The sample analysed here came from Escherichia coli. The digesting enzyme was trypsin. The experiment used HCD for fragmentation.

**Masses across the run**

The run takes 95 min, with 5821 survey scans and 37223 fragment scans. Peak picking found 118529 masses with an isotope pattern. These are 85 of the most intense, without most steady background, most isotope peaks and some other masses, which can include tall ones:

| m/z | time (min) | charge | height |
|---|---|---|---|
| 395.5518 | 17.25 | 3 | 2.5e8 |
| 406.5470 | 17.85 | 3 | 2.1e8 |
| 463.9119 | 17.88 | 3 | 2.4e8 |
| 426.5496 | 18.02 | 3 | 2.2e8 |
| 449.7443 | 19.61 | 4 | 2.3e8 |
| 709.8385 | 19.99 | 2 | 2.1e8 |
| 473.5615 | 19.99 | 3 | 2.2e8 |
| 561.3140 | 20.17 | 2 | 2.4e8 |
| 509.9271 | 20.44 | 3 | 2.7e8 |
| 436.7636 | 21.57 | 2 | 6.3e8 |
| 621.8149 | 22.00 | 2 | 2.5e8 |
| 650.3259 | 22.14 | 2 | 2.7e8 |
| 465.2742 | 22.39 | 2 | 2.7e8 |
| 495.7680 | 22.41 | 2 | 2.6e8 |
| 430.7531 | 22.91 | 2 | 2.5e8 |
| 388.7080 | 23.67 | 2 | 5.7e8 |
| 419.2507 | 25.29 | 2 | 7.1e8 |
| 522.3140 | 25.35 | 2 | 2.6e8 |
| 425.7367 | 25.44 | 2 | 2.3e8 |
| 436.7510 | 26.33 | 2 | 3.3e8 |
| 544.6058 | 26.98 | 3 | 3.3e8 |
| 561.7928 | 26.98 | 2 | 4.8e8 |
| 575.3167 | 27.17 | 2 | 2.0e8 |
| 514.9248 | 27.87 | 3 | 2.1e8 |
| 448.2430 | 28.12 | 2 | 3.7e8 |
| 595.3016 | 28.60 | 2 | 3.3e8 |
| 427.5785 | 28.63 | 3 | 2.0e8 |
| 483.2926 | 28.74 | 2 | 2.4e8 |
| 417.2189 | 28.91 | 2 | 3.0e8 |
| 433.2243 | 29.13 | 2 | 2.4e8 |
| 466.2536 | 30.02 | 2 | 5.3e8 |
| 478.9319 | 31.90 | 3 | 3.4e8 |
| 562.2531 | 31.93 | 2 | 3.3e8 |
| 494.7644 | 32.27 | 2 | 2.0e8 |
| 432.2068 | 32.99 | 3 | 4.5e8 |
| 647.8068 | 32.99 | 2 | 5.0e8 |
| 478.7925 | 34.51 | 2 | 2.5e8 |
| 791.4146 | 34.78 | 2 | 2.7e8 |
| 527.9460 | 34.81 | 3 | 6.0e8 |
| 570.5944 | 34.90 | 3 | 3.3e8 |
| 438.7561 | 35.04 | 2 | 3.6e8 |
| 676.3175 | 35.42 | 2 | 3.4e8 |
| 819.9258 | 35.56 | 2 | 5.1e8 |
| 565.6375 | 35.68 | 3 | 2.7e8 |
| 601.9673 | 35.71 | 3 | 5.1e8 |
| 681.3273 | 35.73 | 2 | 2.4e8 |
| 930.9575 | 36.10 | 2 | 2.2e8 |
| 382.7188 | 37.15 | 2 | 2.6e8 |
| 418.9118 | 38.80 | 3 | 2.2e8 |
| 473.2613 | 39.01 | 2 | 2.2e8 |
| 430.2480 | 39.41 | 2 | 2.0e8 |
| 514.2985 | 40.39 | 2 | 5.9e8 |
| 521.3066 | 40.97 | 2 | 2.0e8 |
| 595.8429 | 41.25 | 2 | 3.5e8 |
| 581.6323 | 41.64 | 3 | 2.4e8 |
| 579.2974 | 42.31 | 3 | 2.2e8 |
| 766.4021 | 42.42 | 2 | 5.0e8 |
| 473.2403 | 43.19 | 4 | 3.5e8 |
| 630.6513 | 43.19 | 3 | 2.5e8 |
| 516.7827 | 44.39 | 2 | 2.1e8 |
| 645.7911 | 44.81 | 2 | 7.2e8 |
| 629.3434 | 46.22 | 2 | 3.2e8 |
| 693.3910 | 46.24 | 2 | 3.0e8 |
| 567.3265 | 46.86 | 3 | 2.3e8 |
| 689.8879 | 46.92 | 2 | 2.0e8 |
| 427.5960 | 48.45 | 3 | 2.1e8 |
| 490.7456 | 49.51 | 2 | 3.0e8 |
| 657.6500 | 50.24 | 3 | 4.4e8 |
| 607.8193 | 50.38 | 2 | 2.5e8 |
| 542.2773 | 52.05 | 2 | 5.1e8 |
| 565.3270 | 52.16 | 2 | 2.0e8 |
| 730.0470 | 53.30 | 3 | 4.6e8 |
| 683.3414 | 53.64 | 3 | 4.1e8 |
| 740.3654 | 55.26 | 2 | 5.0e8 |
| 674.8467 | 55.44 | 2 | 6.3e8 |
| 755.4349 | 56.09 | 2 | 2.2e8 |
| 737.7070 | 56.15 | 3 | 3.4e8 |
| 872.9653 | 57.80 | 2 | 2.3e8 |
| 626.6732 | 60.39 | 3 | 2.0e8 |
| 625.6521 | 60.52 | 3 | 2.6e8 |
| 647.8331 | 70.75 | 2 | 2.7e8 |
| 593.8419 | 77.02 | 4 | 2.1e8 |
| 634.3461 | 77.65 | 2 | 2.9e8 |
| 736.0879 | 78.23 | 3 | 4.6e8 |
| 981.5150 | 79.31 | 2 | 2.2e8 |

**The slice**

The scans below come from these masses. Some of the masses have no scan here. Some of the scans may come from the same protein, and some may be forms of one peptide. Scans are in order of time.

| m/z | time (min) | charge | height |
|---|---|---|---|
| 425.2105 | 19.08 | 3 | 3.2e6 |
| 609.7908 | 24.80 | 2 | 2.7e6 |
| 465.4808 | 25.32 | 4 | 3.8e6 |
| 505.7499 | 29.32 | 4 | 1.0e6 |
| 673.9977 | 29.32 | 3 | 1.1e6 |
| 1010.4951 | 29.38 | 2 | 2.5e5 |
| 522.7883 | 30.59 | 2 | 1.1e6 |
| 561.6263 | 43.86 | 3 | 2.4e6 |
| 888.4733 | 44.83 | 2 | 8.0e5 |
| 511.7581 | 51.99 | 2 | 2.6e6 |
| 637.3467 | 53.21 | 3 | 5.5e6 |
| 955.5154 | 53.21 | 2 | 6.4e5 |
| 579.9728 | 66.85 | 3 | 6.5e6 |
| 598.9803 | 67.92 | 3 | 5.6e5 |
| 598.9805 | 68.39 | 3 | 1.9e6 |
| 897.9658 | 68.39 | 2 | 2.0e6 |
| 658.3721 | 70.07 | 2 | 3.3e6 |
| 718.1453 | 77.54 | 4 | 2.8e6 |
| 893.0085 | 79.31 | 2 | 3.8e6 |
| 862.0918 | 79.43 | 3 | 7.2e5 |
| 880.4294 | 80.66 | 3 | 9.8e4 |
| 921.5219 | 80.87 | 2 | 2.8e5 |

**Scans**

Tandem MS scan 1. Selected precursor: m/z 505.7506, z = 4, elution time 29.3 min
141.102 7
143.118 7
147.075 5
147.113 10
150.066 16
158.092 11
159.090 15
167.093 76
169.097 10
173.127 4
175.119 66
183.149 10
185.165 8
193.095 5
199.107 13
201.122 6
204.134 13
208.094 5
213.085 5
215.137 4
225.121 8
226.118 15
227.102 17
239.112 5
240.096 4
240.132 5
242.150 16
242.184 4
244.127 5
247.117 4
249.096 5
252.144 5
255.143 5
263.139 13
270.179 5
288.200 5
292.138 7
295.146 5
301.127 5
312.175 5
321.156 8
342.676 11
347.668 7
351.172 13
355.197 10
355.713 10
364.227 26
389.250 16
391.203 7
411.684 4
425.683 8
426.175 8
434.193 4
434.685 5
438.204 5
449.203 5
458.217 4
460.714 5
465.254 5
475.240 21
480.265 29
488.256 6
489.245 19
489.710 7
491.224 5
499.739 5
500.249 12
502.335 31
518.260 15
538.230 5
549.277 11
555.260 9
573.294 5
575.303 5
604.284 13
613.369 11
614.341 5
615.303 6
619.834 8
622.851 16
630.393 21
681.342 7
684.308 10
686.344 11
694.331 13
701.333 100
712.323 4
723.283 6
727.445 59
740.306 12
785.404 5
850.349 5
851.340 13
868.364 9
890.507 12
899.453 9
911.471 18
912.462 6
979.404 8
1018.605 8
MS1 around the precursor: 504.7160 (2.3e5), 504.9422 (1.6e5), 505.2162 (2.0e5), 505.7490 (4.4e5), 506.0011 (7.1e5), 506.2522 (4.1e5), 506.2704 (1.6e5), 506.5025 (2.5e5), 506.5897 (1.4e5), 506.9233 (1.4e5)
Peaks accounted for:
m/z 175.119: y1 +R
m/z 312.175: y2 +H
m/z 475.240: y3 +Y
m/z 604.284: y4 +E
m/z 701.333: y5 +P
m/z 351.172: y5(2+)
m/z 911.471: y7 +PL
m/z 242.150: b2 +IQ
m/z 491.224: b8(2+)
m/z 555.260: b9(2+) +Q
m/z 158.092: y1-NH3
m/z 458.217: y3-NH3
m/z 684.308: y5-NH3
m/z 225.121: b2-NH3
m/z 426.175: internal-NSSH
m/z 159.090: immonium W
Shortlist:
#1 IQQNSSHWQPLPEYHR (99%)
Source protein: Glyoxylate/hydroxypyruvate reductase A (ghrA, Q8X9K1)

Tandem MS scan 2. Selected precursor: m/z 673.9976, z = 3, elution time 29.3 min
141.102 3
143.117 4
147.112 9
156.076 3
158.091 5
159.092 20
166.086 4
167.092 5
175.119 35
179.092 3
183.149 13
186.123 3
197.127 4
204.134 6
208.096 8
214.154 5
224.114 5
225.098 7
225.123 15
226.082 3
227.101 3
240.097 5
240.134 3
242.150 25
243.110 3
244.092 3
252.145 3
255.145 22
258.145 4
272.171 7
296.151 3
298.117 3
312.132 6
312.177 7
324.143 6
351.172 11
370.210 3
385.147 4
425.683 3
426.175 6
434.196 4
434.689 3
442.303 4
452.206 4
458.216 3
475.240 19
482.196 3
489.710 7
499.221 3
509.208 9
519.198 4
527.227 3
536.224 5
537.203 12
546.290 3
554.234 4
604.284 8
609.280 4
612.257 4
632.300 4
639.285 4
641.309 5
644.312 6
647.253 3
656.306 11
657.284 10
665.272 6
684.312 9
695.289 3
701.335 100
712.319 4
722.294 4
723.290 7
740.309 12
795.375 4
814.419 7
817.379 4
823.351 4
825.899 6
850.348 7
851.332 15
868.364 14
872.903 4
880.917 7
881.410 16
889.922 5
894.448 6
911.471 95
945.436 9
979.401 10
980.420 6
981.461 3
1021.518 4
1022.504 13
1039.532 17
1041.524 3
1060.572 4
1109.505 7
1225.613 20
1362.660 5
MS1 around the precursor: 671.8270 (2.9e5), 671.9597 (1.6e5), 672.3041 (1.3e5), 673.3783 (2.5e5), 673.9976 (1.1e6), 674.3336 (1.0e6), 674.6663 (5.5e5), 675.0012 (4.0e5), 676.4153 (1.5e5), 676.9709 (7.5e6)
The same neutral mass as scan 1, at another charge and at about the same time. Recurring here: that scan's b2, y1, y2, y3, y4, y5, y5(2+) and y7.
Peaks accounted for:
m/z 175.119: y1 +R
m/z 312.177: y2 +H
m/z 475.240: y3 +Y
m/z 604.284: y4 +E
m/z 701.335: y5 +P
m/z 351.172: y5(2+)
m/z 814.419: y6 +L
m/z 911.471: y7 +P
m/z 1039.532: y8 +Q
m/z 1225.613: y9 +W
m/z 1362.660: y10 +H
m/z 825.899: y13(2+) +NSS
m/z 889.922: y14(2+) +Q
m/z 242.150: b2 +IQ
m/z 370.210: b3 +Q
m/z 795.375: b7
m/z 981.461: b8 +W
m/z 1109.505: b9 +Q
m/z 158.091: y1-NH3
m/z 458.216: y3-NH3
m/z 684.312: y5-NH3
m/z 894.448: y7-NH3
m/z 1021.518: y8-H2O
m/z 1022.504: y8-NH3
m/z 817.379: y13-NH3(2+)
m/z 880.917: y14-H2O(2+)
m/z 881.410: y14-NH3(2+)
m/z 945.436: y15-NH3(2+)
m/z 225.123: b2-NH3
m/z 214.154: a2
m/z 225.098: internal-SH
m/z 227.101: internal-PE
m/z 243.110: internal-QN
m/z 296.151: internal-HW-CO
m/z 312.132: internal-SSH
m/z 324.143: internal-HW
m/z 426.175: internal-NSSH
m/z 452.206: internal-HWQ
m/z 527.227: internal-PEYH
m/z 159.092: immonium W
Shortlist:
#1 IQQNSSHWQPLPEYHR (99%)
Source protein: Glyoxylate/hydroxypyruvate reductase A (ghrA, Q8X9K1)

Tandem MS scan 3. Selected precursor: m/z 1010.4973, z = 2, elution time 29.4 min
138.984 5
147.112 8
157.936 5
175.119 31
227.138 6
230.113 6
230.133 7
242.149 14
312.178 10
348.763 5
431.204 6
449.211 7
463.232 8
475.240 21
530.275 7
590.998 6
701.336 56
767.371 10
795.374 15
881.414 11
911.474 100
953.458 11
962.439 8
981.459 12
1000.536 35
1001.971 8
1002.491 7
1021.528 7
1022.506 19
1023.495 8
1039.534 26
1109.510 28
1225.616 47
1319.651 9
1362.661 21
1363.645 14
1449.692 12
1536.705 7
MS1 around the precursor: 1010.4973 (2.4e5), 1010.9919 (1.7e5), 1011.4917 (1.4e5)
Same neutral mass as scan 1, in a different charge state and at about the same time. Shared peaks include that scan's b2, y1, y2, y3, y5 and y7.
Peaks accounted for:
m/z 175.119: y1 +R
m/z 312.178: y2 +H
m/z 475.240: y3 +Y
m/z 701.336: y5 +PE
m/z 911.474: y7 +PL
m/z 1039.534: y8 +Q
m/z 1225.616: y9 +W
m/z 1362.661: y10 +H
m/z 1449.692: y11 +S
m/z 242.149: b2 +IQ
m/z 795.374: b7
m/z 981.459: b8 +W
m/z 1109.510: b9 +Q
m/z 1319.651: b11 +PL
m/z 1021.528: y8-H2O
m/z 1022.506: y8-NH3
m/z 881.414: y14-NH3(2+)
m/z 953.458: a8
m/z 1001.971: parent-NH3(2+)
Shortlist:
#1 IQQNSSHWQPLPEYHR (99%)
Source protein: Glyoxylate/hydroxypyruvate reductase A (ghrA, Q8X9K1)

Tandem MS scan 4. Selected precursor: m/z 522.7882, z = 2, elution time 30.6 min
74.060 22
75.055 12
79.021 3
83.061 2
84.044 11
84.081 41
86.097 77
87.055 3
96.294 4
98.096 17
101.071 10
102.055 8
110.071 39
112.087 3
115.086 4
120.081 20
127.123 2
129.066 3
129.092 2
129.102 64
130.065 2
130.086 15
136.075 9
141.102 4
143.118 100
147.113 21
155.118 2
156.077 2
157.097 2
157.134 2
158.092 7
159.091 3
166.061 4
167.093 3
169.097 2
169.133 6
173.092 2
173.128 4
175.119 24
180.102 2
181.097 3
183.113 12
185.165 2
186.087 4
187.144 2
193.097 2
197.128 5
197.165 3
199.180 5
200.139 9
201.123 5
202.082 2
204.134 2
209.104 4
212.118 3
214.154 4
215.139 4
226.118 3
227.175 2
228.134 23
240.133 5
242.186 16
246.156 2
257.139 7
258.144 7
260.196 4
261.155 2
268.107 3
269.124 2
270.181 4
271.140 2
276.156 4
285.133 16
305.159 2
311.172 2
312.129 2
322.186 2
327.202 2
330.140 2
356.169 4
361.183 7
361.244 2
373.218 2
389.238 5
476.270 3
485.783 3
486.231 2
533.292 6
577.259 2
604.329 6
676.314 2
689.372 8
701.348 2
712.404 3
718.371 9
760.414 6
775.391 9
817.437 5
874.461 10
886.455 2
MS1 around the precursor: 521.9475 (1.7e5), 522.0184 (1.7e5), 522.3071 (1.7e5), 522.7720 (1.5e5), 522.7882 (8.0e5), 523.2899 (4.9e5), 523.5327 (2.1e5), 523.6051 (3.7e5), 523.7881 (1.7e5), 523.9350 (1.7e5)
Peaks accounted for:
m/z 147.113: y1 +K
m/z 276.156: y2 +E
m/z 389.238: y3 +L
m/z 476.270: y4 +S
m/z 533.292: y5 +G
m/z 604.329: y6 +A
m/z 718.371: y7 +N
m/z 817.437: y8 +V
m/z 874.461: y9 +G
m/z 228.134: b2 +(+57.02)-IG
m/z 327.202: b3 +V
m/z 129.102: y1-H2O
m/z 130.086: y1-NH3
m/z 258.144: y2-H2O
m/z 701.348: y7-NH3
m/z 143.118: a1
m/z 200.139: a2
m/z 271.140: internal-GVN
m/z 330.140: internal-NAGS
m/z 84.044: immonium E-H2O
m/z 84.081: immonium K-NH3
m/z 86.097: immonium L/I
m/z 87.055: immonium N
m/z 102.055: immonium E
Shortlist:
#1 (+57.02)-IGVNAGSLEK (85%)
#2 anything else (15%)
Source protein: 4-hydroxy-3-methylbut-2-en-1-yl diphosphate synthase (flavodoxin) (ispG, P62622)

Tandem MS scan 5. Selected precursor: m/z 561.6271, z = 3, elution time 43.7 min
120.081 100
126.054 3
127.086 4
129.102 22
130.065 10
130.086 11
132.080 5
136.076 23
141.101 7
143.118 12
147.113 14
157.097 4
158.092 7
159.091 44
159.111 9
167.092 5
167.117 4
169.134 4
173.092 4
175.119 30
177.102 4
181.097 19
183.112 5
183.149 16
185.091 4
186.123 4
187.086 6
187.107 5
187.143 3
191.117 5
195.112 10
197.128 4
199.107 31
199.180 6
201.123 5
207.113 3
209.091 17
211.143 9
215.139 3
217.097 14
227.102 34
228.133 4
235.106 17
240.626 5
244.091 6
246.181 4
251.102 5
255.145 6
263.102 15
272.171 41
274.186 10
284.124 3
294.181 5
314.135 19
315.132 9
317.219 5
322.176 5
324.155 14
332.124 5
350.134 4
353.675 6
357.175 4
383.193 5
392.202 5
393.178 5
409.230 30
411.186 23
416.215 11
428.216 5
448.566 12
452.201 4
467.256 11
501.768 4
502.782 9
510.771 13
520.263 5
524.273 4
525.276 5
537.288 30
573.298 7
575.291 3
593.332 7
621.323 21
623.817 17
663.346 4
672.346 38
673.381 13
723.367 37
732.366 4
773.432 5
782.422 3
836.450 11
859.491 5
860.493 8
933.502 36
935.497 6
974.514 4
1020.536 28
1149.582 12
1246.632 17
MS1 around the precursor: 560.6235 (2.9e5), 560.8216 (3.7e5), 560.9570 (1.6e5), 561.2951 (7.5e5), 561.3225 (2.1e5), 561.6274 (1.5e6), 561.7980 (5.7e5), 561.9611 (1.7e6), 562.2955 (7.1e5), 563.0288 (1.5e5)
Peaks accounted for:
m/z 175.119: y1 +R
m/z 272.171: y2 +P
m/z 409.230: y3 +H
m/z 537.288: y4 +Q
m/z 723.367: y5 +W
m/z 836.450: y6 +L
m/z 933.502: y7 +P
m/z 467.256: y7(2+)
m/z 1020.536: y8 +S
m/z 510.771: y8(2+)
m/z 1149.582: y9 +E
m/z 575.291: y9(2+)
m/z 1246.632: y10 +P
m/z 623.817: y10(2+)
m/z 672.346: y11(2+) +P
m/z 448.566: y11(3+)
m/z 227.102: b2 +EP
m/z 158.092: y1-NH3
m/z 255.145: y2-NH3
m/z 392.202: y3-NH3
m/z 520.263: y4-NH3
m/z 353.675: y5-NH3(2+)
m/z 501.768: y8-H2O(2+)
m/z 209.091: b2-H2O
m/z 322.176: b3-H2O
m/z 199.107: a2
m/z 157.097: internal-SP-CO
m/z 167.117: internal-PP-CO
m/z 183.149: internal-PL-CO
m/z 185.091: internal-SP
m/z 195.112: internal-PP
m/z 211.143: internal-PL
m/z 314.135: internal-PES
m/z 324.155: internal-PPE
m/z 411.186: internal-PPES
m/z 452.201: internal-WQH
m/z 524.273: internal-PESPL
m/z 621.323: internal-PLPPES
m/z 159.091: immonium W
Shortlist:
#1 EPLPPESPLWQHPR (99%)
Source protein: Glyoxylate/hydroxypyruvate reductase A (ghrA, Q8X9K1)
Probably co-isolated: FDSVLNEAVK (2+), giving y1 147.113, y2 246.181, b2 263.102, y3 317.219, b3 350.134, y8 859.491, y9 974.514

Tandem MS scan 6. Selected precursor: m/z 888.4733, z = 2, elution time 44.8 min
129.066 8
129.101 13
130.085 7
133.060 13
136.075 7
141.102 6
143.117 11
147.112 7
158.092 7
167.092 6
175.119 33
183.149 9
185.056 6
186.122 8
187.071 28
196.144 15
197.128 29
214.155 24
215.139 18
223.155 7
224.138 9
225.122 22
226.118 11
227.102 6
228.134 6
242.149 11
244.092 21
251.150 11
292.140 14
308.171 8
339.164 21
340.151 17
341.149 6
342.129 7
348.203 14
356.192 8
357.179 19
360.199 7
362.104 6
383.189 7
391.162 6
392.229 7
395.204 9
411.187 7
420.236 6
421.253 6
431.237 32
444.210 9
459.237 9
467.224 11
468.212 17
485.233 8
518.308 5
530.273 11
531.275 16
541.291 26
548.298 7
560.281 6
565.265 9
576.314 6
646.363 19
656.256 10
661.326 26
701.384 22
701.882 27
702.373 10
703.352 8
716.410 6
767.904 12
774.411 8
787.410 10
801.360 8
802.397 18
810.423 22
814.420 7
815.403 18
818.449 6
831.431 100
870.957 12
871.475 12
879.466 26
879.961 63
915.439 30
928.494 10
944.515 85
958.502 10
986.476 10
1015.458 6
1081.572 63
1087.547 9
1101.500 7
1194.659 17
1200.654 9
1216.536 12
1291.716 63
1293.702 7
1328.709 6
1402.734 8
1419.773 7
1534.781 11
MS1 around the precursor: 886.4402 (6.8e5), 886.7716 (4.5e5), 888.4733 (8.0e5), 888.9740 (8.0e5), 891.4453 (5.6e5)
Peaks accounted for:
m/z 175.119: y1 +R
m/z 360.199: y4 +GGA
m/z 431.237: y5 +A
m/z 560.281: y6 +E
m/z 661.326: y7 +T
m/z 774.411: y8 +I
m/z 831.431: y9 +G
m/z 944.515: y10 +L
m/z 1081.572: y11 +H
m/z 541.291: y11(2+)
m/z 1194.659: y12 +L
m/z 1291.716: y13 +P
m/z 646.363: y13(2+)
m/z 1419.773: y14 +Q
m/z 1534.781: y15 +D
m/z 767.904: y15(2+)
m/z 242.149: b2 +QI
m/z 357.179: b3 +D
m/z 485.233: b4 +Q
m/z 158.092: y1-NH3
m/z 1402.734: y14-NH3
m/z 701.384: y14-H2O(2+)
m/z 701.882: y14-NH3(2+)
m/z 224.138: b2-H2O
m/z 225.122: b2-NH3
m/z 339.164: b3-H2O
m/z 340.151: b3-NH3
m/z 467.224: b4-H2O
m/z 468.212: b4-NH3
m/z 565.265: b5-NH3
m/z 814.420: b7-H2O
m/z 815.403: b7-NH3
m/z 928.494: b8-NH3
m/z 214.155: a2
m/z 879.466: parent-H2O(2+)
m/z 879.961: parent-NH3(2+)
m/z 129.066: internal-AG
m/z 197.128: internal-IT-H2O
m/z 215.139: internal-IT
m/z 223.155: internal-LH-CO
m/z 226.118: internal-QP
m/z 244.092: internal-DQ
m/z 251.150: internal-LH
m/z 308.171: internal-HLG
m/z 348.203: internal-PLH
m/z 421.253: internal-LHLG
m/z 518.308: internal-PLHLG
Shortlist:
#1 QIDQPLHLGITEAGGAR (99%)
Source protein: 4-hydroxy-3-methylbut-2-en-1-yl diphosphate synthase (flavodoxin) (ispG, P62622)

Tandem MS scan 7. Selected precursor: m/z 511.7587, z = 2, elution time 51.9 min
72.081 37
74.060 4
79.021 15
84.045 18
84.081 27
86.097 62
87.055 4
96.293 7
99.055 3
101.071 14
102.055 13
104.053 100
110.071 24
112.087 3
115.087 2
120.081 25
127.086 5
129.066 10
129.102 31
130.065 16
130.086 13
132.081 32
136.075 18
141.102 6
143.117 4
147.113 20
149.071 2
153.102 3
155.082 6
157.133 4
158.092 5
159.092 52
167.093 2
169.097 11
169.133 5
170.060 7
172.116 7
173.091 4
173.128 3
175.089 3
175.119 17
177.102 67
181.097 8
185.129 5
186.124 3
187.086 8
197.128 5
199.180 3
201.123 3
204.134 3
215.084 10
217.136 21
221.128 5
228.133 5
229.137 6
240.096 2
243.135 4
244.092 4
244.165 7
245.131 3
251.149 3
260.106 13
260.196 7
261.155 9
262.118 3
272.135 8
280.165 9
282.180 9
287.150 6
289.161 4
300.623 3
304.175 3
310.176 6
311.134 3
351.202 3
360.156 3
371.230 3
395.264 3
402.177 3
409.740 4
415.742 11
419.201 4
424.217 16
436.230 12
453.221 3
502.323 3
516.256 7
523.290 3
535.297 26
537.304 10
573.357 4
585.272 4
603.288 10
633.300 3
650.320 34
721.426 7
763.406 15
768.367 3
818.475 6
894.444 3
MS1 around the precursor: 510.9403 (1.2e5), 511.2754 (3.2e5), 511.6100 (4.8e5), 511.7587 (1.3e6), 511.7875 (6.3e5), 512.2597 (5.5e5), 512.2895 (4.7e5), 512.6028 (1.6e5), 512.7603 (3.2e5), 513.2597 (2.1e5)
Peaks accounted for:
m/z 175.119: y1 +R
m/z 289.161: y2 +N
m/z 436.230: y3 +F
m/z 535.297: y4 +V
m/z 650.320: y5 +D
m/z 763.406: y6 +L
m/z 894.444: y7 +M
m/z 129.066: b2 +GA
m/z 260.106: b3 +M
m/z 158.092: y1-NH3
m/z 272.135: y2-NH3
m/z 419.201: y3-NH3
m/z 633.300: y5-NH3
m/z 101.071: a2
m/z 360.156: internal-MLD
m/z 72.081: immonium V
m/z 86.097: immonium L/I
m/z 87.055: immonium N
m/z 104.053: immonium M
m/z 112.087: immonium R-NH3
m/z 120.081: immonium F
Shortlist:
#1 GAMLDVFNR (99%)
Source protein: Glyoxylate/hydroxypyruvate reductase A (ghrA, Q8X9K1)

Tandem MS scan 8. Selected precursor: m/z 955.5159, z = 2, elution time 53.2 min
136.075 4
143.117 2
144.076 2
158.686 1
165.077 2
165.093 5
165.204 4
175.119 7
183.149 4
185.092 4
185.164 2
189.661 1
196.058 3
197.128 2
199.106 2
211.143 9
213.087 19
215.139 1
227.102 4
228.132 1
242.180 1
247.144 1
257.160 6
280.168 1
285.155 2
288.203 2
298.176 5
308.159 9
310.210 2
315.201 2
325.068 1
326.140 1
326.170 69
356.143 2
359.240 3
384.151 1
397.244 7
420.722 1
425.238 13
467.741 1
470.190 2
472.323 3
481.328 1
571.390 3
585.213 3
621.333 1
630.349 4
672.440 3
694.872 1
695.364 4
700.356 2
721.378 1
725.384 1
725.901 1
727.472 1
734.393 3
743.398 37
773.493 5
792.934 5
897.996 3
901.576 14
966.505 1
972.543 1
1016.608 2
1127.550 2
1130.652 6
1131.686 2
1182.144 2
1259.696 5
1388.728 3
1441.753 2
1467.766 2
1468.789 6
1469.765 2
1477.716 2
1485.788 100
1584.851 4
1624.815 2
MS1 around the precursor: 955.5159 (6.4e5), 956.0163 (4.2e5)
Peaks accounted for:
m/z 175.119: y1 +R
m/z 288.203: y2 +L
m/z 359.240: y3 +A
m/z 472.323: y4 +I
m/z 571.390: y5 +V
m/z 672.440: y6 +T
m/z 773.493: y7 +T
m/z 901.576: y8 +K
m/z 1016.608: y9 +D
m/z 1130.652: y10 +N
m/z 1259.696: y11 +E
m/z 630.349: y11(2+)
m/z 1388.728: y12 +E
m/z 694.872: y12(2+)
m/z 1485.788: y13 +P
m/z 743.398: y13(2+)
m/z 1584.851: y14 +V
m/z 792.934: y14(2+)
m/z 897.996: y16(2+) +PL
m/z 213.087: b2 +DP
m/z 326.170: b3 +L
m/z 425.238: b4 +V
m/z 1467.766: y13-H2O
m/z 734.393: y13-H2O(2+)
m/z 308.159: b3-H2O
m/z 185.092: a2
m/z 298.176: a3
m/z 397.244: a4
m/z 183.149: internal-PL-CO
m/z 197.128: internal-VP
m/z 199.106: internal-PE-CO
m/z 211.143: internal-PL
m/z 227.102: internal-PE
m/z 310.210: internal-PLV
m/z 356.143: internal-PEE
m/z 470.190: internal-PEEN
m/z 585.213: internal-PEEND
Shortlist:
#1 DPLVPEENDKTTVIALR (99%)
Source protein: DNA-directed RNA polymerase subunit omega (rpoZ, P0A802)

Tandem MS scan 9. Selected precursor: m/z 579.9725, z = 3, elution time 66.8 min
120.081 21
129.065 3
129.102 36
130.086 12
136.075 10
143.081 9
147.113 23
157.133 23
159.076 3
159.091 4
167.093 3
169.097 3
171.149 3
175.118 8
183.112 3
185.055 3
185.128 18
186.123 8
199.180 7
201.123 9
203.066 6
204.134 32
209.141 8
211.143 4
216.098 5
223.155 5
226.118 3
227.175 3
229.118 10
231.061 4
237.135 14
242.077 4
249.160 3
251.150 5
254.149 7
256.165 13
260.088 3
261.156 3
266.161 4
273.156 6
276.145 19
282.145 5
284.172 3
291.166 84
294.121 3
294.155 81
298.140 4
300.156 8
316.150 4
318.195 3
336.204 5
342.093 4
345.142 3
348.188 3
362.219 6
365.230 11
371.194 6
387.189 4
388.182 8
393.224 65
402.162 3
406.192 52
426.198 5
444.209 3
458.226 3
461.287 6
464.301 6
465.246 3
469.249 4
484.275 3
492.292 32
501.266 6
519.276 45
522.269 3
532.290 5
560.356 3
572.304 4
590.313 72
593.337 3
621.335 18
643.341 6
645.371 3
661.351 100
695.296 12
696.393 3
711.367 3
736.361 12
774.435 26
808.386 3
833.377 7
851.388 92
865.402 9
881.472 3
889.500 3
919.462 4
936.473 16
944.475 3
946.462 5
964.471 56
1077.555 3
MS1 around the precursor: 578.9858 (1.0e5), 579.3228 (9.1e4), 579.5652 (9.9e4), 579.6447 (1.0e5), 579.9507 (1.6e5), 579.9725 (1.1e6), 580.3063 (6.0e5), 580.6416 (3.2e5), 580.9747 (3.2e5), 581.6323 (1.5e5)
Peaks accounted for:
m/z 147.113: y1 +K
m/z 204.134: y2 +G
m/z 291.166: y3 +S
m/z 406.192: y4 +D
m/z 519.276: y5 +L
m/z 590.313: y6 +A
m/z 661.351: y7 +A
m/z 774.435: y8 +L
m/z 294.155: b3 +GVH
m/z 393.224: b4 +V
m/z 492.292: b5 +V
m/z 621.335: b6 +E
m/z 736.361: b7 +D
m/z 851.388: b8 +D
m/z 426.198: b8(2+)
m/z 964.471: b9 +L
m/z 1077.555: b10 +L
m/z 130.086: y1-NH3
m/z 186.123: y2-H2O
m/z 273.156: y3-H2O
m/z 388.182: y4-H2O
m/z 501.266: y5-H2O
m/z 572.304: y6-H2O
m/z 643.341: y7-H2O
m/z 276.145: b3-H2O
m/z 833.377: b8-H2O
m/z 946.462: b9-H2O
m/z 129.102: a2
m/z 266.161: a3
m/z 365.230: a4
m/z 464.301: a5
m/z 593.337: a6
m/z 936.473: a9
m/z 143.081: internal-AA
m/z 157.133: internal-LA-CO
m/z 185.055: internal-DS-H2O
m/z 185.128: internal-LA
m/z 199.180: internal-LL-CO
m/z 201.123: internal-VE-CO
m/z 203.066: internal-DS
m/z 209.141: internal-VH-CO
m/z 227.175: internal-LL
m/z 229.118: internal-VE
m/z 231.061: internal-DD
m/z 237.135: internal-VH
m/z 242.077: internal-DSG-H2O
m/z 256.165: internal-LAA
m/z 260.088: internal-DSG
m/z 298.140: internal-LDS-H2O
m/z 300.156: internal-ALD
m/z 316.150: internal-LDS
m/z 336.204: internal-VHV
m/z 371.194: internal-AALD
m/z 387.189: internal-ALDS
m/z 465.246: internal-HVVE
Shortlist:
#1 GVHVVEDDLLAALDSGK (99%)
Source protein: Glyoxylate/hydroxypyruvate reductase A (ghrA, Q8X9K1)

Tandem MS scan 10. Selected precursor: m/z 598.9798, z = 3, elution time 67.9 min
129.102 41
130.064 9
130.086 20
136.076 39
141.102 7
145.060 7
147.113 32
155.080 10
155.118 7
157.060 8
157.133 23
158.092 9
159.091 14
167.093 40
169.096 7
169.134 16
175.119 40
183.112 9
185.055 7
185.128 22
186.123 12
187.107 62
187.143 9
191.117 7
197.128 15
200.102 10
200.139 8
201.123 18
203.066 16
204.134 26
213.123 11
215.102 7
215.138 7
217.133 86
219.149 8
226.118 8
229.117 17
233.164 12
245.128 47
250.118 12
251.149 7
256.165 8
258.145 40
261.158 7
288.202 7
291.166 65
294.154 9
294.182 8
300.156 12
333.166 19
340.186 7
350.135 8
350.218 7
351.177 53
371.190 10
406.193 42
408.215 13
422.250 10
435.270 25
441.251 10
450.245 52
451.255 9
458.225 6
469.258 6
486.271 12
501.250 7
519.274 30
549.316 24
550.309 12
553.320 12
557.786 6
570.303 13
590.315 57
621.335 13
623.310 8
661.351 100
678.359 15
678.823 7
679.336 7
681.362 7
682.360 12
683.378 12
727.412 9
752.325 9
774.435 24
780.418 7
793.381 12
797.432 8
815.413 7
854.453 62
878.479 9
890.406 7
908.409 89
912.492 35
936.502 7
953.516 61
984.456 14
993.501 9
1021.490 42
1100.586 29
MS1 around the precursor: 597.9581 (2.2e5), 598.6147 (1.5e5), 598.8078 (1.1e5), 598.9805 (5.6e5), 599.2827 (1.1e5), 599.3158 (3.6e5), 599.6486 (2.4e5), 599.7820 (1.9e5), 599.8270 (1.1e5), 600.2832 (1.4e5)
Peaks accounted for:
m/z 147.113: y1 +K
m/z 204.134: y2 +G
m/z 291.166: y3 +S
m/z 406.193: y4 +D
m/z 519.274: y5 +L
m/z 590.315: y6 +A
m/z 661.351: y7 +A
m/z 774.435: y8 +L
m/z 351.177: b3 +(+57.02)-GVH
m/z 450.245: b4 +V
m/z 549.316: b5 +V
m/z 678.359: b6 +E
m/z 793.381: b7 +D
m/z 908.409: b8 +D
m/z 1021.490: b9 +L
m/z 129.102: y1-H2O
m/z 130.086: y1-NH3
m/z 187.107: y2-NH3
m/z 333.166: b3-H2O
m/z 890.406: b8-H2O
m/z 186.123: a2
m/z 422.250: a4
m/z 993.501: a9
m/z 256.165: internal-LAA
m/z 300.156: internal-ALD
m/z 371.190: internal-AALD
m/z 435.270: internal-VHVV
Shortlist:
#1 (+57.02)-GVHVVEDDLLAALDSGK (40%)
#2 GVH(+57.02)VVEDDLLAALDSGK (30%)
#3 anything else (30%)
Localization is not certain.
Source protein: Glyoxylate/hydroxypyruvate reductase A (ghrA, Q8X9K1), if the peptide is right

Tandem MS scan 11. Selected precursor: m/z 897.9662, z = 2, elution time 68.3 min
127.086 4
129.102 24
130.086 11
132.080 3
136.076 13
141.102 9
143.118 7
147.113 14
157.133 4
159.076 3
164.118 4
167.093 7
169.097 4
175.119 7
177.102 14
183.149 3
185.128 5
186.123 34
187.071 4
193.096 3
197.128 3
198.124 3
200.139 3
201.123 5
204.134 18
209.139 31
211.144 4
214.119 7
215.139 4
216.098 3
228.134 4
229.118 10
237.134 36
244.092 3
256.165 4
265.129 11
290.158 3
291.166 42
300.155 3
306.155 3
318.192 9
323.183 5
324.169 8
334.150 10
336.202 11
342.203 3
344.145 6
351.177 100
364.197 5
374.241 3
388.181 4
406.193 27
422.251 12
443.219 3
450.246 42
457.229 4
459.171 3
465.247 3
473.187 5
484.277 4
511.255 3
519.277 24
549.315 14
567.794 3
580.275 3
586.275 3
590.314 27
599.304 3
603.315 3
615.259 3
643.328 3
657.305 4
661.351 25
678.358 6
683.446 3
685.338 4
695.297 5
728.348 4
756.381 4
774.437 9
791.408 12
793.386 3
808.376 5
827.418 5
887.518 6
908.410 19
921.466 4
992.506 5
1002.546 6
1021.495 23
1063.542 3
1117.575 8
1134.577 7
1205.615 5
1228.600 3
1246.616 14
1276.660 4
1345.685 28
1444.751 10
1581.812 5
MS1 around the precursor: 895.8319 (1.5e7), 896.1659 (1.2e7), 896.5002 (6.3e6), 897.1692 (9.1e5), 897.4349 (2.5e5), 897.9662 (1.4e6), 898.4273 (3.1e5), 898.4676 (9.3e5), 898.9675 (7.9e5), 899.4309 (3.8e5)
Relative to scan 9, the neutral mass is about 57.02 Da heavier. Shared peaks include that scan's y1, y2, y3, y4, y5, y6, y7 and y8. Moved by the same mass: scan 9's b3 to 351.177, b4 to 450.246, b5 to 549.315, b6 to 678.358, b7 to 793.386.
Peaks accounted for:
m/z 147.113: y1 +K
m/z 204.134: y2 +G
m/z 291.166: y3 +S
m/z 406.193: y4 +D
m/z 519.277: y5 +L
m/z 590.314: y6 +A
m/z 661.351: y7 +A
m/z 774.437: y8 +L
m/z 887.518: y9 +L
m/z 1002.546: y10 +D
m/z 1117.575: y11 +D
m/z 1246.616: y12 +E
m/z 1345.685: y13 +V
m/z 1444.751: y14 +V
m/z 1581.812: y15 +H
m/z 791.408: y15(2+)
m/z 214.119: b2 +(+57.02)-GV
m/z 351.177: b3 +H
m/z 450.246: b4 +V
m/z 549.315: b5 +V
m/z 678.358: b6 +E
m/z 793.386: b7 +D
m/z 908.410: b8 +D
m/z 1021.495: b9 +L
m/z 511.255: b9(2+)
m/z 1134.577: b10 +L
m/z 567.794: b10(2+)
m/z 1205.615: b11 +A
m/z 603.315: b11(2+)
m/z 1276.660: b12 +A
m/z 129.102: y1-H2O
m/z 130.086: y1-NH3
m/z 388.181: y4-H2O
m/z 1228.600: y12-H2O
m/z 186.123: a2
m/z 323.183: a3
m/z 422.251: a4
m/z 157.133: internal-LA-CO
m/z 185.128: internal-LA
m/z 201.123: internal-VE-CO
m/z 209.139: internal-VH-CO
m/z 229.118: internal-VE
m/z 237.134: internal-VH
m/z 256.165: internal-LAA
m/z 300.155: internal-ALD
m/z 336.202: internal-VHV
m/z 342.203: internal-DLL
m/z 344.145: internal-VED
m/z 457.229: internal-DDLL
m/z 459.171: internal-VEDD
m/z 465.247: internal-HVVE
m/z 473.187: internal-EDDL
Shortlist:
#1 (+57.02)-GVHVVEDDLLAALDSGK (70%)
#2 anything else (30%)
Source protein: Glyoxylate/hydroxypyruvate reductase A (ghrA, Q8X9K1), if the peptide is right

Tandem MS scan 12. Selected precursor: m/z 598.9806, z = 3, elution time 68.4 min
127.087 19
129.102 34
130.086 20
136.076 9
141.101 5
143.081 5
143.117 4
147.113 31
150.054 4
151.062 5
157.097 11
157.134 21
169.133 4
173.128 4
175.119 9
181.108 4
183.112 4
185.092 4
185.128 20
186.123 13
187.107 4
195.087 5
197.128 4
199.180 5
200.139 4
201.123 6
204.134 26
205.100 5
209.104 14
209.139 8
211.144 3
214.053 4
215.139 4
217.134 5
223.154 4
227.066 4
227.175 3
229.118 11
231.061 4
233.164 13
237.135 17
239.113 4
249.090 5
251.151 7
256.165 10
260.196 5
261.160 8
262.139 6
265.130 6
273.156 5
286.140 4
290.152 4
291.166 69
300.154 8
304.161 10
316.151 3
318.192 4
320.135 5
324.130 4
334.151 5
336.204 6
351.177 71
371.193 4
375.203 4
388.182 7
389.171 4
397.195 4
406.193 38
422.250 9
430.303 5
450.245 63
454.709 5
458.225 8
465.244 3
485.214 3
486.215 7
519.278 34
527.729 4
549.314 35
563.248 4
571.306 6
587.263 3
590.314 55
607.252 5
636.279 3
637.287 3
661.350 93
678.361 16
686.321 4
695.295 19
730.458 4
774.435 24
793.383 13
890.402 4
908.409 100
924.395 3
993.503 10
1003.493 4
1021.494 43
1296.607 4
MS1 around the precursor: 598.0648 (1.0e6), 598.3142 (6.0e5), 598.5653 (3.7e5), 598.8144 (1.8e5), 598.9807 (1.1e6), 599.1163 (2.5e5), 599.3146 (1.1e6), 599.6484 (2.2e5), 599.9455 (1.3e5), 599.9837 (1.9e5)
Peaks accounted for:
m/z 147.113: y1 +K
m/z 204.134: y2 +G
m/z 291.166: y3 +S
m/z 406.193: y4 +D
m/z 519.278: y5 +L
m/z 590.314: y6 +A
m/z 661.350: y7 +A
m/z 774.435: y8 +L
m/z 351.177: b3 +(+57.02)-GVH
m/z 450.245: b4 +V
m/z 549.314: b5 +V
m/z 678.361: b6 +E
m/z 793.383: b7 +D
m/z 397.195: b7(2+)
m/z 908.409: b8 +D
m/z 454.709: b8(2+)
m/z 1021.494: b9 +L
m/z 129.102: y1-H2O
m/z 130.086: y1-NH3
m/z 187.107: y2-NH3
m/z 273.156: y3-H2O
m/z 388.182: y4-H2O
m/z 195.087: y4-NH3(2+)
m/z 890.402: b8-H2O
m/z 186.123: a2
m/z 422.250: a4
m/z 993.503: a9
m/z 143.081: internal-AA
m/z 157.134: internal-LA-CO
m/z 185.128: internal-LA
m/z 199.180: internal-LL-CO
m/z 201.123: internal-VE-CO
m/z 209.139: internal-VH-CO
m/z 227.175: internal-LL
m/z 229.118: internal-VE
m/z 231.061: internal-DD
m/z 237.135: internal-VH
m/z 256.165: internal-LAA
m/z 300.154: internal-ALD
m/z 316.151: internal-LDS
m/z 336.204: internal-VHV
m/z 371.193: internal-AALD
m/z 465.244: internal-HVVE
Shortlist:
#1 (+57.02)-GVHVVEDDLLAALDSGK (40%)
#2 GVH(+57.02)VVEDDLLAALDSGK (35%)
#3 anything else (25%)
Localization is not certain.
Source protein: Glyoxylate/hydroxypyruvate reductase A (ghrA, Q8X9K1), if the peptide is right

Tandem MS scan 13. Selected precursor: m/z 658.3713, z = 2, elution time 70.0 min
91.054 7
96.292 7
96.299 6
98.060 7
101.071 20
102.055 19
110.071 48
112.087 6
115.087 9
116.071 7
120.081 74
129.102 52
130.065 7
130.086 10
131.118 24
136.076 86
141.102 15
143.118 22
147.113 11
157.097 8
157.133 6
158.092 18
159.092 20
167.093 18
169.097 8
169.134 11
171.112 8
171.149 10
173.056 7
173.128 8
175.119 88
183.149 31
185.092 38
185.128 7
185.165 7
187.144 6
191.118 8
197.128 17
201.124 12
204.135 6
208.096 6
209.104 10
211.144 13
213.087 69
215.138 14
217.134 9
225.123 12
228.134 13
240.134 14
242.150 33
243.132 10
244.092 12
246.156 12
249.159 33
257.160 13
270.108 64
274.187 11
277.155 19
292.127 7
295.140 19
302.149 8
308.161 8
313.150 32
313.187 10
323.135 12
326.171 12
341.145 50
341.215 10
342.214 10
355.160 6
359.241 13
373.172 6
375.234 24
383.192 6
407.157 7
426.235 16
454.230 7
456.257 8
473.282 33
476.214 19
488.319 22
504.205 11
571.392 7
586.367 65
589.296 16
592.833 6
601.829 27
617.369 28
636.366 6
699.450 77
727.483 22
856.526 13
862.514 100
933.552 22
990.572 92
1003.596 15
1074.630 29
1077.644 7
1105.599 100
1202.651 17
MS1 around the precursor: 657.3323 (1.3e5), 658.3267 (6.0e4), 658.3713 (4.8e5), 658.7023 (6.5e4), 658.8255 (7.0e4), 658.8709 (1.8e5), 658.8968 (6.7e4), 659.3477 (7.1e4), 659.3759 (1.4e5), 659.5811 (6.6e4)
Peaks accounted for:
m/z 175.119: y1 +R
m/z 246.156: y2 +A
m/z 359.241: y3 +L
m/z 473.282: y4 +N
m/z 586.367: y5 +L
m/z 699.450: y6 +L
m/z 862.514: y7 +Y
m/z 933.552: y8 +A
m/z 990.572: y9 +G
m/z 1105.599: y10 +D
m/z 1202.651: y11 +P
m/z 601.829: y11(2+)
m/z 211.144: b2 +LP
m/z 326.171: b3 +D
m/z 383.192: b4 +G
m/z 454.230: b5 +A
m/z 158.092: y1-NH3
m/z 342.214: y3-NH3
m/z 456.257: y4-NH3
m/z 308.161: b3-H2O
m/z 183.149: a2
m/z 426.235: a5
m/z 244.092: internal-DGA
m/z 270.108: internal-PDG
m/z 292.127: internal-GAY
m/z 341.145: internal-PDGA
m/z 341.215: internal-LLN
m/z 407.157: internal-DGAY
m/z 504.205: internal-PDGAY
m/z 112.087: immonium R-NH3
m/z 136.076: immonium Y
Shortlist:
#1 LPDGAYLLNLAR (99%)
Source protein: Glyoxylate/hydroxypyruvate reductase A (ghrA, Q8X9K1)

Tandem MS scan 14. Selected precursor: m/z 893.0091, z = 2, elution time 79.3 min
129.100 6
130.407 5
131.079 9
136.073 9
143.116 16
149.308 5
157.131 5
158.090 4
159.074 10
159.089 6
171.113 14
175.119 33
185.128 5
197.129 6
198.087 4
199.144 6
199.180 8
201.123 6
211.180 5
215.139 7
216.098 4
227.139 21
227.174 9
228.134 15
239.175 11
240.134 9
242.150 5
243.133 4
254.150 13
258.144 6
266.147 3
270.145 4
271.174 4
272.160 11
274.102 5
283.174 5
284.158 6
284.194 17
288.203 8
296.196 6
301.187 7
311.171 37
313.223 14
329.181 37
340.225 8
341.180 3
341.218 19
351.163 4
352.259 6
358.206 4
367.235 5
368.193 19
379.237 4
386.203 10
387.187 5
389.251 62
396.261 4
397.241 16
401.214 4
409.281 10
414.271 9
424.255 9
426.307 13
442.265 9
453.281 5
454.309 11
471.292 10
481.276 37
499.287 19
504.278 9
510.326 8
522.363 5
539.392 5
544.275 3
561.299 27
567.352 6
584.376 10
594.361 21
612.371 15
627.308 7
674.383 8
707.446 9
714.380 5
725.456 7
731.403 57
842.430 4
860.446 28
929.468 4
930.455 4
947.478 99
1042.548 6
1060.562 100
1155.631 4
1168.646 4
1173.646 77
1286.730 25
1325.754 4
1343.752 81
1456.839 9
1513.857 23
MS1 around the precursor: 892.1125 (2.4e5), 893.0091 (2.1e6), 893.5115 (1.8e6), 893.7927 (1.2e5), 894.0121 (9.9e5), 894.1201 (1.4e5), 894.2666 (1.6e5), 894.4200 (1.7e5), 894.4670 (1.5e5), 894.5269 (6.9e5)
Peaks accounted for:
m/z 175.119: y1 +R
m/z 288.203: y2 +L
m/z 389.251: y3 +T
m/z 504.278: y4 +D
m/z 561.299: y5 +G
m/z 674.383: y6 +I
m/z 731.403: y7 +G
m/z 860.446: y8 +E
m/z 947.478: y9 +S
m/z 1060.562: y10 +L
m/z 1173.646: y11 +L
m/z 1286.730: y12 +L
m/z 1343.752: y13 +G
m/z 1456.839: y14 +L
m/z 1513.857: y15 +G
m/z 159.074: b2 +SA
m/z 272.160: b3 +I
m/z 329.181: b4 +G
m/z 442.265: b5 +L
m/z 499.287: b6 +G
m/z 612.371: b7 +L
m/z 725.456: b8 +L
m/z 158.090: y1-NH3
m/z 271.174: y2-NH3
m/z 544.275: y5-NH3
m/z 714.380: y7-NH3
m/z 842.430: y8-H2O
m/z 929.468: y9-H2O
m/z 930.455: y9-NH3
m/z 1042.548: y10-H2O
m/z 1155.631: y11-H2O
m/z 254.150: b3-H2O
m/z 311.171: b4-H2O
m/z 424.255: b5-H2O
m/z 481.276: b6-H2O
m/z 594.361: b7-H2O
m/z 707.446: b8-H2O
m/z 131.079: a2
m/z 301.187: a4
m/z 414.271: a5
m/z 471.292: a6
m/z 584.376: a7
m/z 171.113: internal-IG
m/z 185.128: internal-AI
m/z 197.129: internal-TL-H2O
m/z 199.180: internal-LL-CO
m/z 201.123: internal-LS
m/z 215.139: internal-TL
m/z 227.174: internal-LL
m/z 228.134: internal-GLG
m/z 242.150: internal-AIG
m/z 274.102: internal-SEG
m/z 284.194: internal-IGL
m/z 341.218: internal-IGLG
m/z 387.187: internal-LSEG
Shortlist:
#1 SAIGLGLLLSEGIGDTLR (99%)
Source protein: 4-hydroxy-3-methylbut-2-en-1-yl diphosphate synthase (flavodoxin) (ispG, P62622)

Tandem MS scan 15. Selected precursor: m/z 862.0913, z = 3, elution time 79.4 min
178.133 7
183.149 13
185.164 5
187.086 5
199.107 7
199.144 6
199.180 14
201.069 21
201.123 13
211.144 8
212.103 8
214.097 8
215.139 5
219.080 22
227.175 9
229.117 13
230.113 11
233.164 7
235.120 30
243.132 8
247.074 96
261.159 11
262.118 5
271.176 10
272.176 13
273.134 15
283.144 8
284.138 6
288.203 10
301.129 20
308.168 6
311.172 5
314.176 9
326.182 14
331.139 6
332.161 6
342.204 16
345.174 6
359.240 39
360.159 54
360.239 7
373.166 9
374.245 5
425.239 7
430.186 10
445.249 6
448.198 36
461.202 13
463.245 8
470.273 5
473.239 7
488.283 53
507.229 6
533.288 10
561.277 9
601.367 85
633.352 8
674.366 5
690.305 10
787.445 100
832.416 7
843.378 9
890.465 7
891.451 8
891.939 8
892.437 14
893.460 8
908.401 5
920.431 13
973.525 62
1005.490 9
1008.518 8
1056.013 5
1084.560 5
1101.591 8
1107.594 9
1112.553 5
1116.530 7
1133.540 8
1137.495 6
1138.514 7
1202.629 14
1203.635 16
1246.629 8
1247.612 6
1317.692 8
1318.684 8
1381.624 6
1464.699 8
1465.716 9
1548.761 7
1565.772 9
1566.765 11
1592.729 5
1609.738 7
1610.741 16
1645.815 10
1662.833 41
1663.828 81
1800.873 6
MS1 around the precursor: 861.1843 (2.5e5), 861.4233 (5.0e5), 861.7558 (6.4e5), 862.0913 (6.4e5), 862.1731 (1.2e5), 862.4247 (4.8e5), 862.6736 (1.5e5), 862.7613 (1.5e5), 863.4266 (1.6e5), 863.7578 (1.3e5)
Peaks accounted for:
m/z 288.203: y2 +LR
m/z 359.240: y3 +A
m/z 488.283: y4 +E
m/z 601.367: y5 +I
m/z 787.445: y6 +W
m/z 973.525: y7 +W
m/z 1101.591: y8 +Q
m/z 1202.629: y9 +T
m/z 1565.772: y12 +TFD
m/z 1662.833: y13 +P
m/z 247.074: b2 +MD
m/z 360.159: b3 +I
m/z 473.239: b4 +I
m/z 920.431: b7 +FYH
m/z 1609.738: b13
m/z 271.176: y2-NH3
m/z 470.273: y4-H2O
m/z 1084.560: y8-NH3
m/z 891.939: y14-NH3(2+)
m/z 219.080: a2
m/z 332.161: a3
m/z 445.249: a4
m/z 892.437: a7
m/z 199.107: internal-PT
m/z 199.180: internal-II-CO
m/z 201.123: internal-DI-CO
m/z 212.103: internal-TQ-H2O
m/z 215.139: internal-IE-CO
m/z 227.175: internal-II
m/z 229.117: internal-DI
m/z 230.113: internal-TQ
m/z 233.164: internal-IF-CO
m/z 235.120: internal-HP
m/z 243.132: internal-IE
m/z 261.159: internal-IF
m/z 273.134: internal-YH-CO
m/z 301.129: internal-YH
m/z 342.204: internal-DII
m/z 345.174: internal-WW-CO
m/z 373.166: internal-WW
m/z 374.245: internal-IIF
m/z 448.198: internal-FYH
m/z 461.202: internal-PTFD
m/z 561.277: internal-IFYH
m/z 690.305: internal-PTFDTQ
m/z 1203.635: y9+i
m/z 1566.765: y12+i
m/z 1610.741: b13+i
m/z 1663.828: y13+i
Shortlist:
#1 MDIIFYHPTFDTQWWIEALR selected as M+2 (98%)
Source protein: Glyoxylate/hydroxypyruvate reductase A (ghrA, Q8X9K1)

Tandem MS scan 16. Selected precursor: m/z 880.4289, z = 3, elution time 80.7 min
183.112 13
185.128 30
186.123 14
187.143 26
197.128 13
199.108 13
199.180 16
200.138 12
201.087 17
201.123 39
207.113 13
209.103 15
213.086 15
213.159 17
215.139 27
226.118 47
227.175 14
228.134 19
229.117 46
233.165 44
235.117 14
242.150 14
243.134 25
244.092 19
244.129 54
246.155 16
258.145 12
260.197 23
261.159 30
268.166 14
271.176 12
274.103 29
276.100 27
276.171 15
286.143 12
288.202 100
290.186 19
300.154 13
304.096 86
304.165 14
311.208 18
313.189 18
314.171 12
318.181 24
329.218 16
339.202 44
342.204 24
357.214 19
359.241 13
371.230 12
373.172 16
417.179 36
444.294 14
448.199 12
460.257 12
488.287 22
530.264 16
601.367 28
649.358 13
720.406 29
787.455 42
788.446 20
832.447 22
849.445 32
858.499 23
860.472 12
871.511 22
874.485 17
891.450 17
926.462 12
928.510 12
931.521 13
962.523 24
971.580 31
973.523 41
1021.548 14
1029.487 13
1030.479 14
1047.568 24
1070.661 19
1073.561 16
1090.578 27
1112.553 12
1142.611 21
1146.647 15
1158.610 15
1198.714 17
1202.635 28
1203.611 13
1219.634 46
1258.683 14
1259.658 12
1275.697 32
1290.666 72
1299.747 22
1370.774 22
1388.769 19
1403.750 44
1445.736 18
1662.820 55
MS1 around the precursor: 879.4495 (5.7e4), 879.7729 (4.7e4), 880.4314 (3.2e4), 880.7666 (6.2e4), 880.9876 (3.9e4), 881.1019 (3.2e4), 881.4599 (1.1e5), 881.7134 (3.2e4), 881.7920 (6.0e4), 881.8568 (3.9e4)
Peaks accounted for:
m/z 288.202: y2 +LR
m/z 359.241: y3 +A
m/z 488.287: y4 +E
m/z 601.367: y5 +I
m/z 787.455: y6 +W
m/z 973.523: y7 +W
m/z 1202.635: y9 +TQ
m/z 1662.820: y13
m/z 304.096: b2 +(+57.02)-MD
m/z 417.179: b3 +I
m/z 530.264: b4 +I
m/z 271.176: y2-NH3
m/z 891.450: y14-H2O(2+)
m/z 276.100: a2
m/z 314.171: internal-IEA
m/z 342.204: internal-DII
m/z 448.199: internal-FYH
Shortlist:
#1 (+57.02)-MDIIFYHPTFDTQWWIEALR (75%)
#2 anything else (25%)
Source protein: Glyoxylate/hydroxypyruvate reductase A (ghrA, Q8X9K1), if the peptide is right

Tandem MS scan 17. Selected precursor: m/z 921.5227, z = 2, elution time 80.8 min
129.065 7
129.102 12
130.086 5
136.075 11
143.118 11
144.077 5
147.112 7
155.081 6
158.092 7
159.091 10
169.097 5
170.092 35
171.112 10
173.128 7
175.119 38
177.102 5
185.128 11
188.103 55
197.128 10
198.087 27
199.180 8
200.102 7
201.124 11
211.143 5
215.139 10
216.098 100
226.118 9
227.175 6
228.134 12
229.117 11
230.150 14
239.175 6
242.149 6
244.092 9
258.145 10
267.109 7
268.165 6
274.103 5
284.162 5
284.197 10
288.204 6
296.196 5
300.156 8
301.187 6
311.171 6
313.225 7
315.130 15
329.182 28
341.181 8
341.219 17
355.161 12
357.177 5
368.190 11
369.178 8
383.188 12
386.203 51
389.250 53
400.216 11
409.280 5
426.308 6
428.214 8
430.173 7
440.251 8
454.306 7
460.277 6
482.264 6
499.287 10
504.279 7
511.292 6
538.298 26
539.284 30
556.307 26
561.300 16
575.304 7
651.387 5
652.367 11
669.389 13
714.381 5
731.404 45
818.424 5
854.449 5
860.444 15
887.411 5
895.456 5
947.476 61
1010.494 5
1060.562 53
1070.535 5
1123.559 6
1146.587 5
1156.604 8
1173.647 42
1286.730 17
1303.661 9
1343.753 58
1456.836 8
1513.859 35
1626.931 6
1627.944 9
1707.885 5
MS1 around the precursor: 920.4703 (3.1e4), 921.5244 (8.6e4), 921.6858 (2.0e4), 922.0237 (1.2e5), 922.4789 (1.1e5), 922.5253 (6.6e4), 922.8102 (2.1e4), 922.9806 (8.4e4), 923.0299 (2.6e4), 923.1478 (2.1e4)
Peaks accounted for: nothing assigned
Shortlist: not identified

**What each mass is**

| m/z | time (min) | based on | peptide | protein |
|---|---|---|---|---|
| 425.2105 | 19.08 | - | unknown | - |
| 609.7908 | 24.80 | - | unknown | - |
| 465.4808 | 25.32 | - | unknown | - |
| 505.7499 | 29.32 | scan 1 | IQQNSSHWQPLPEYHR | ghrA |
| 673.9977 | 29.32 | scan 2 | IQQNSSHWQPLPEYHR | ghrA |
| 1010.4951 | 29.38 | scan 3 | IQQNSSHWQPLPEYHR | ghrA |
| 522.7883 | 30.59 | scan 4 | (+57.02)-IGVNAGSLEK | ispG |
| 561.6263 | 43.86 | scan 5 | EPLPPESPLWQHPR | ghrA |
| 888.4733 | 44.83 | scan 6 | QIDQPLHLGITEAGGAR | ispG |
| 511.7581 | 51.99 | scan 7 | GAMLDVFNR | ghrA |
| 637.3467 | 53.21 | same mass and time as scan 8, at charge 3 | DPLVPEENDKTTVIALR | rpoZ |
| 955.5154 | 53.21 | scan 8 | DPLVPEENDKTTVIALR | rpoZ |
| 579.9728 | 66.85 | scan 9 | GVHVVEDDLLAALDSGK | ghrA |
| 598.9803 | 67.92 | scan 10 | (+57.02)-GVHVVEDDLLAALDSGK (only a guess) | ghrA, if the peptide is right |
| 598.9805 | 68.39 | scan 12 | (+57.02)-GVHVVEDDLLAALDSGK (only a guess) | ghrA, if the peptide is right |
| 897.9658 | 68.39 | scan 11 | (+57.02)-GVHVVEDDLLAALDSGK (uncertain) | ghrA, if the peptide is right |
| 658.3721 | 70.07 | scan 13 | LPDGAYLLNLAR | ghrA |
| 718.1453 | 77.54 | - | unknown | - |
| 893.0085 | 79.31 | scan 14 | SAIGLGLLLSEGIGDTLR | ispG |
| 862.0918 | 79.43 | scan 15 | MDIIFYHPTFDTQWWIEALR selected as M+2 | ghrA |
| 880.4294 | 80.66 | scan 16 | (+57.02)-MDIIFYHPTFDTQWWIEALR (uncertain) | ghrA, if the peptide is right |
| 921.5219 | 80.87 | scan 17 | unknown | - |

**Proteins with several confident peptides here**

- Scans 1, 2, 3, 5, 7, 9, 13 and 15: 6 peptides of Glyoxylate/hydroxypyruvate reductase A (ghrA, Q8X9K1). These scans cover residues 1-20, 119-134, 216-244 and 247-269 of its 312 residues. Scans 10, 11, 12 and 16 may belong here too.
- Scans 4, 6 and 14: 3 peptides of 4-hydroxy-3-methylbut-2-en-1-yl diphosphate synthase (flavodoxin) (ispG, P62622). These scans cover residues 134-143, 198-214 and 220-237 of its 372 residues.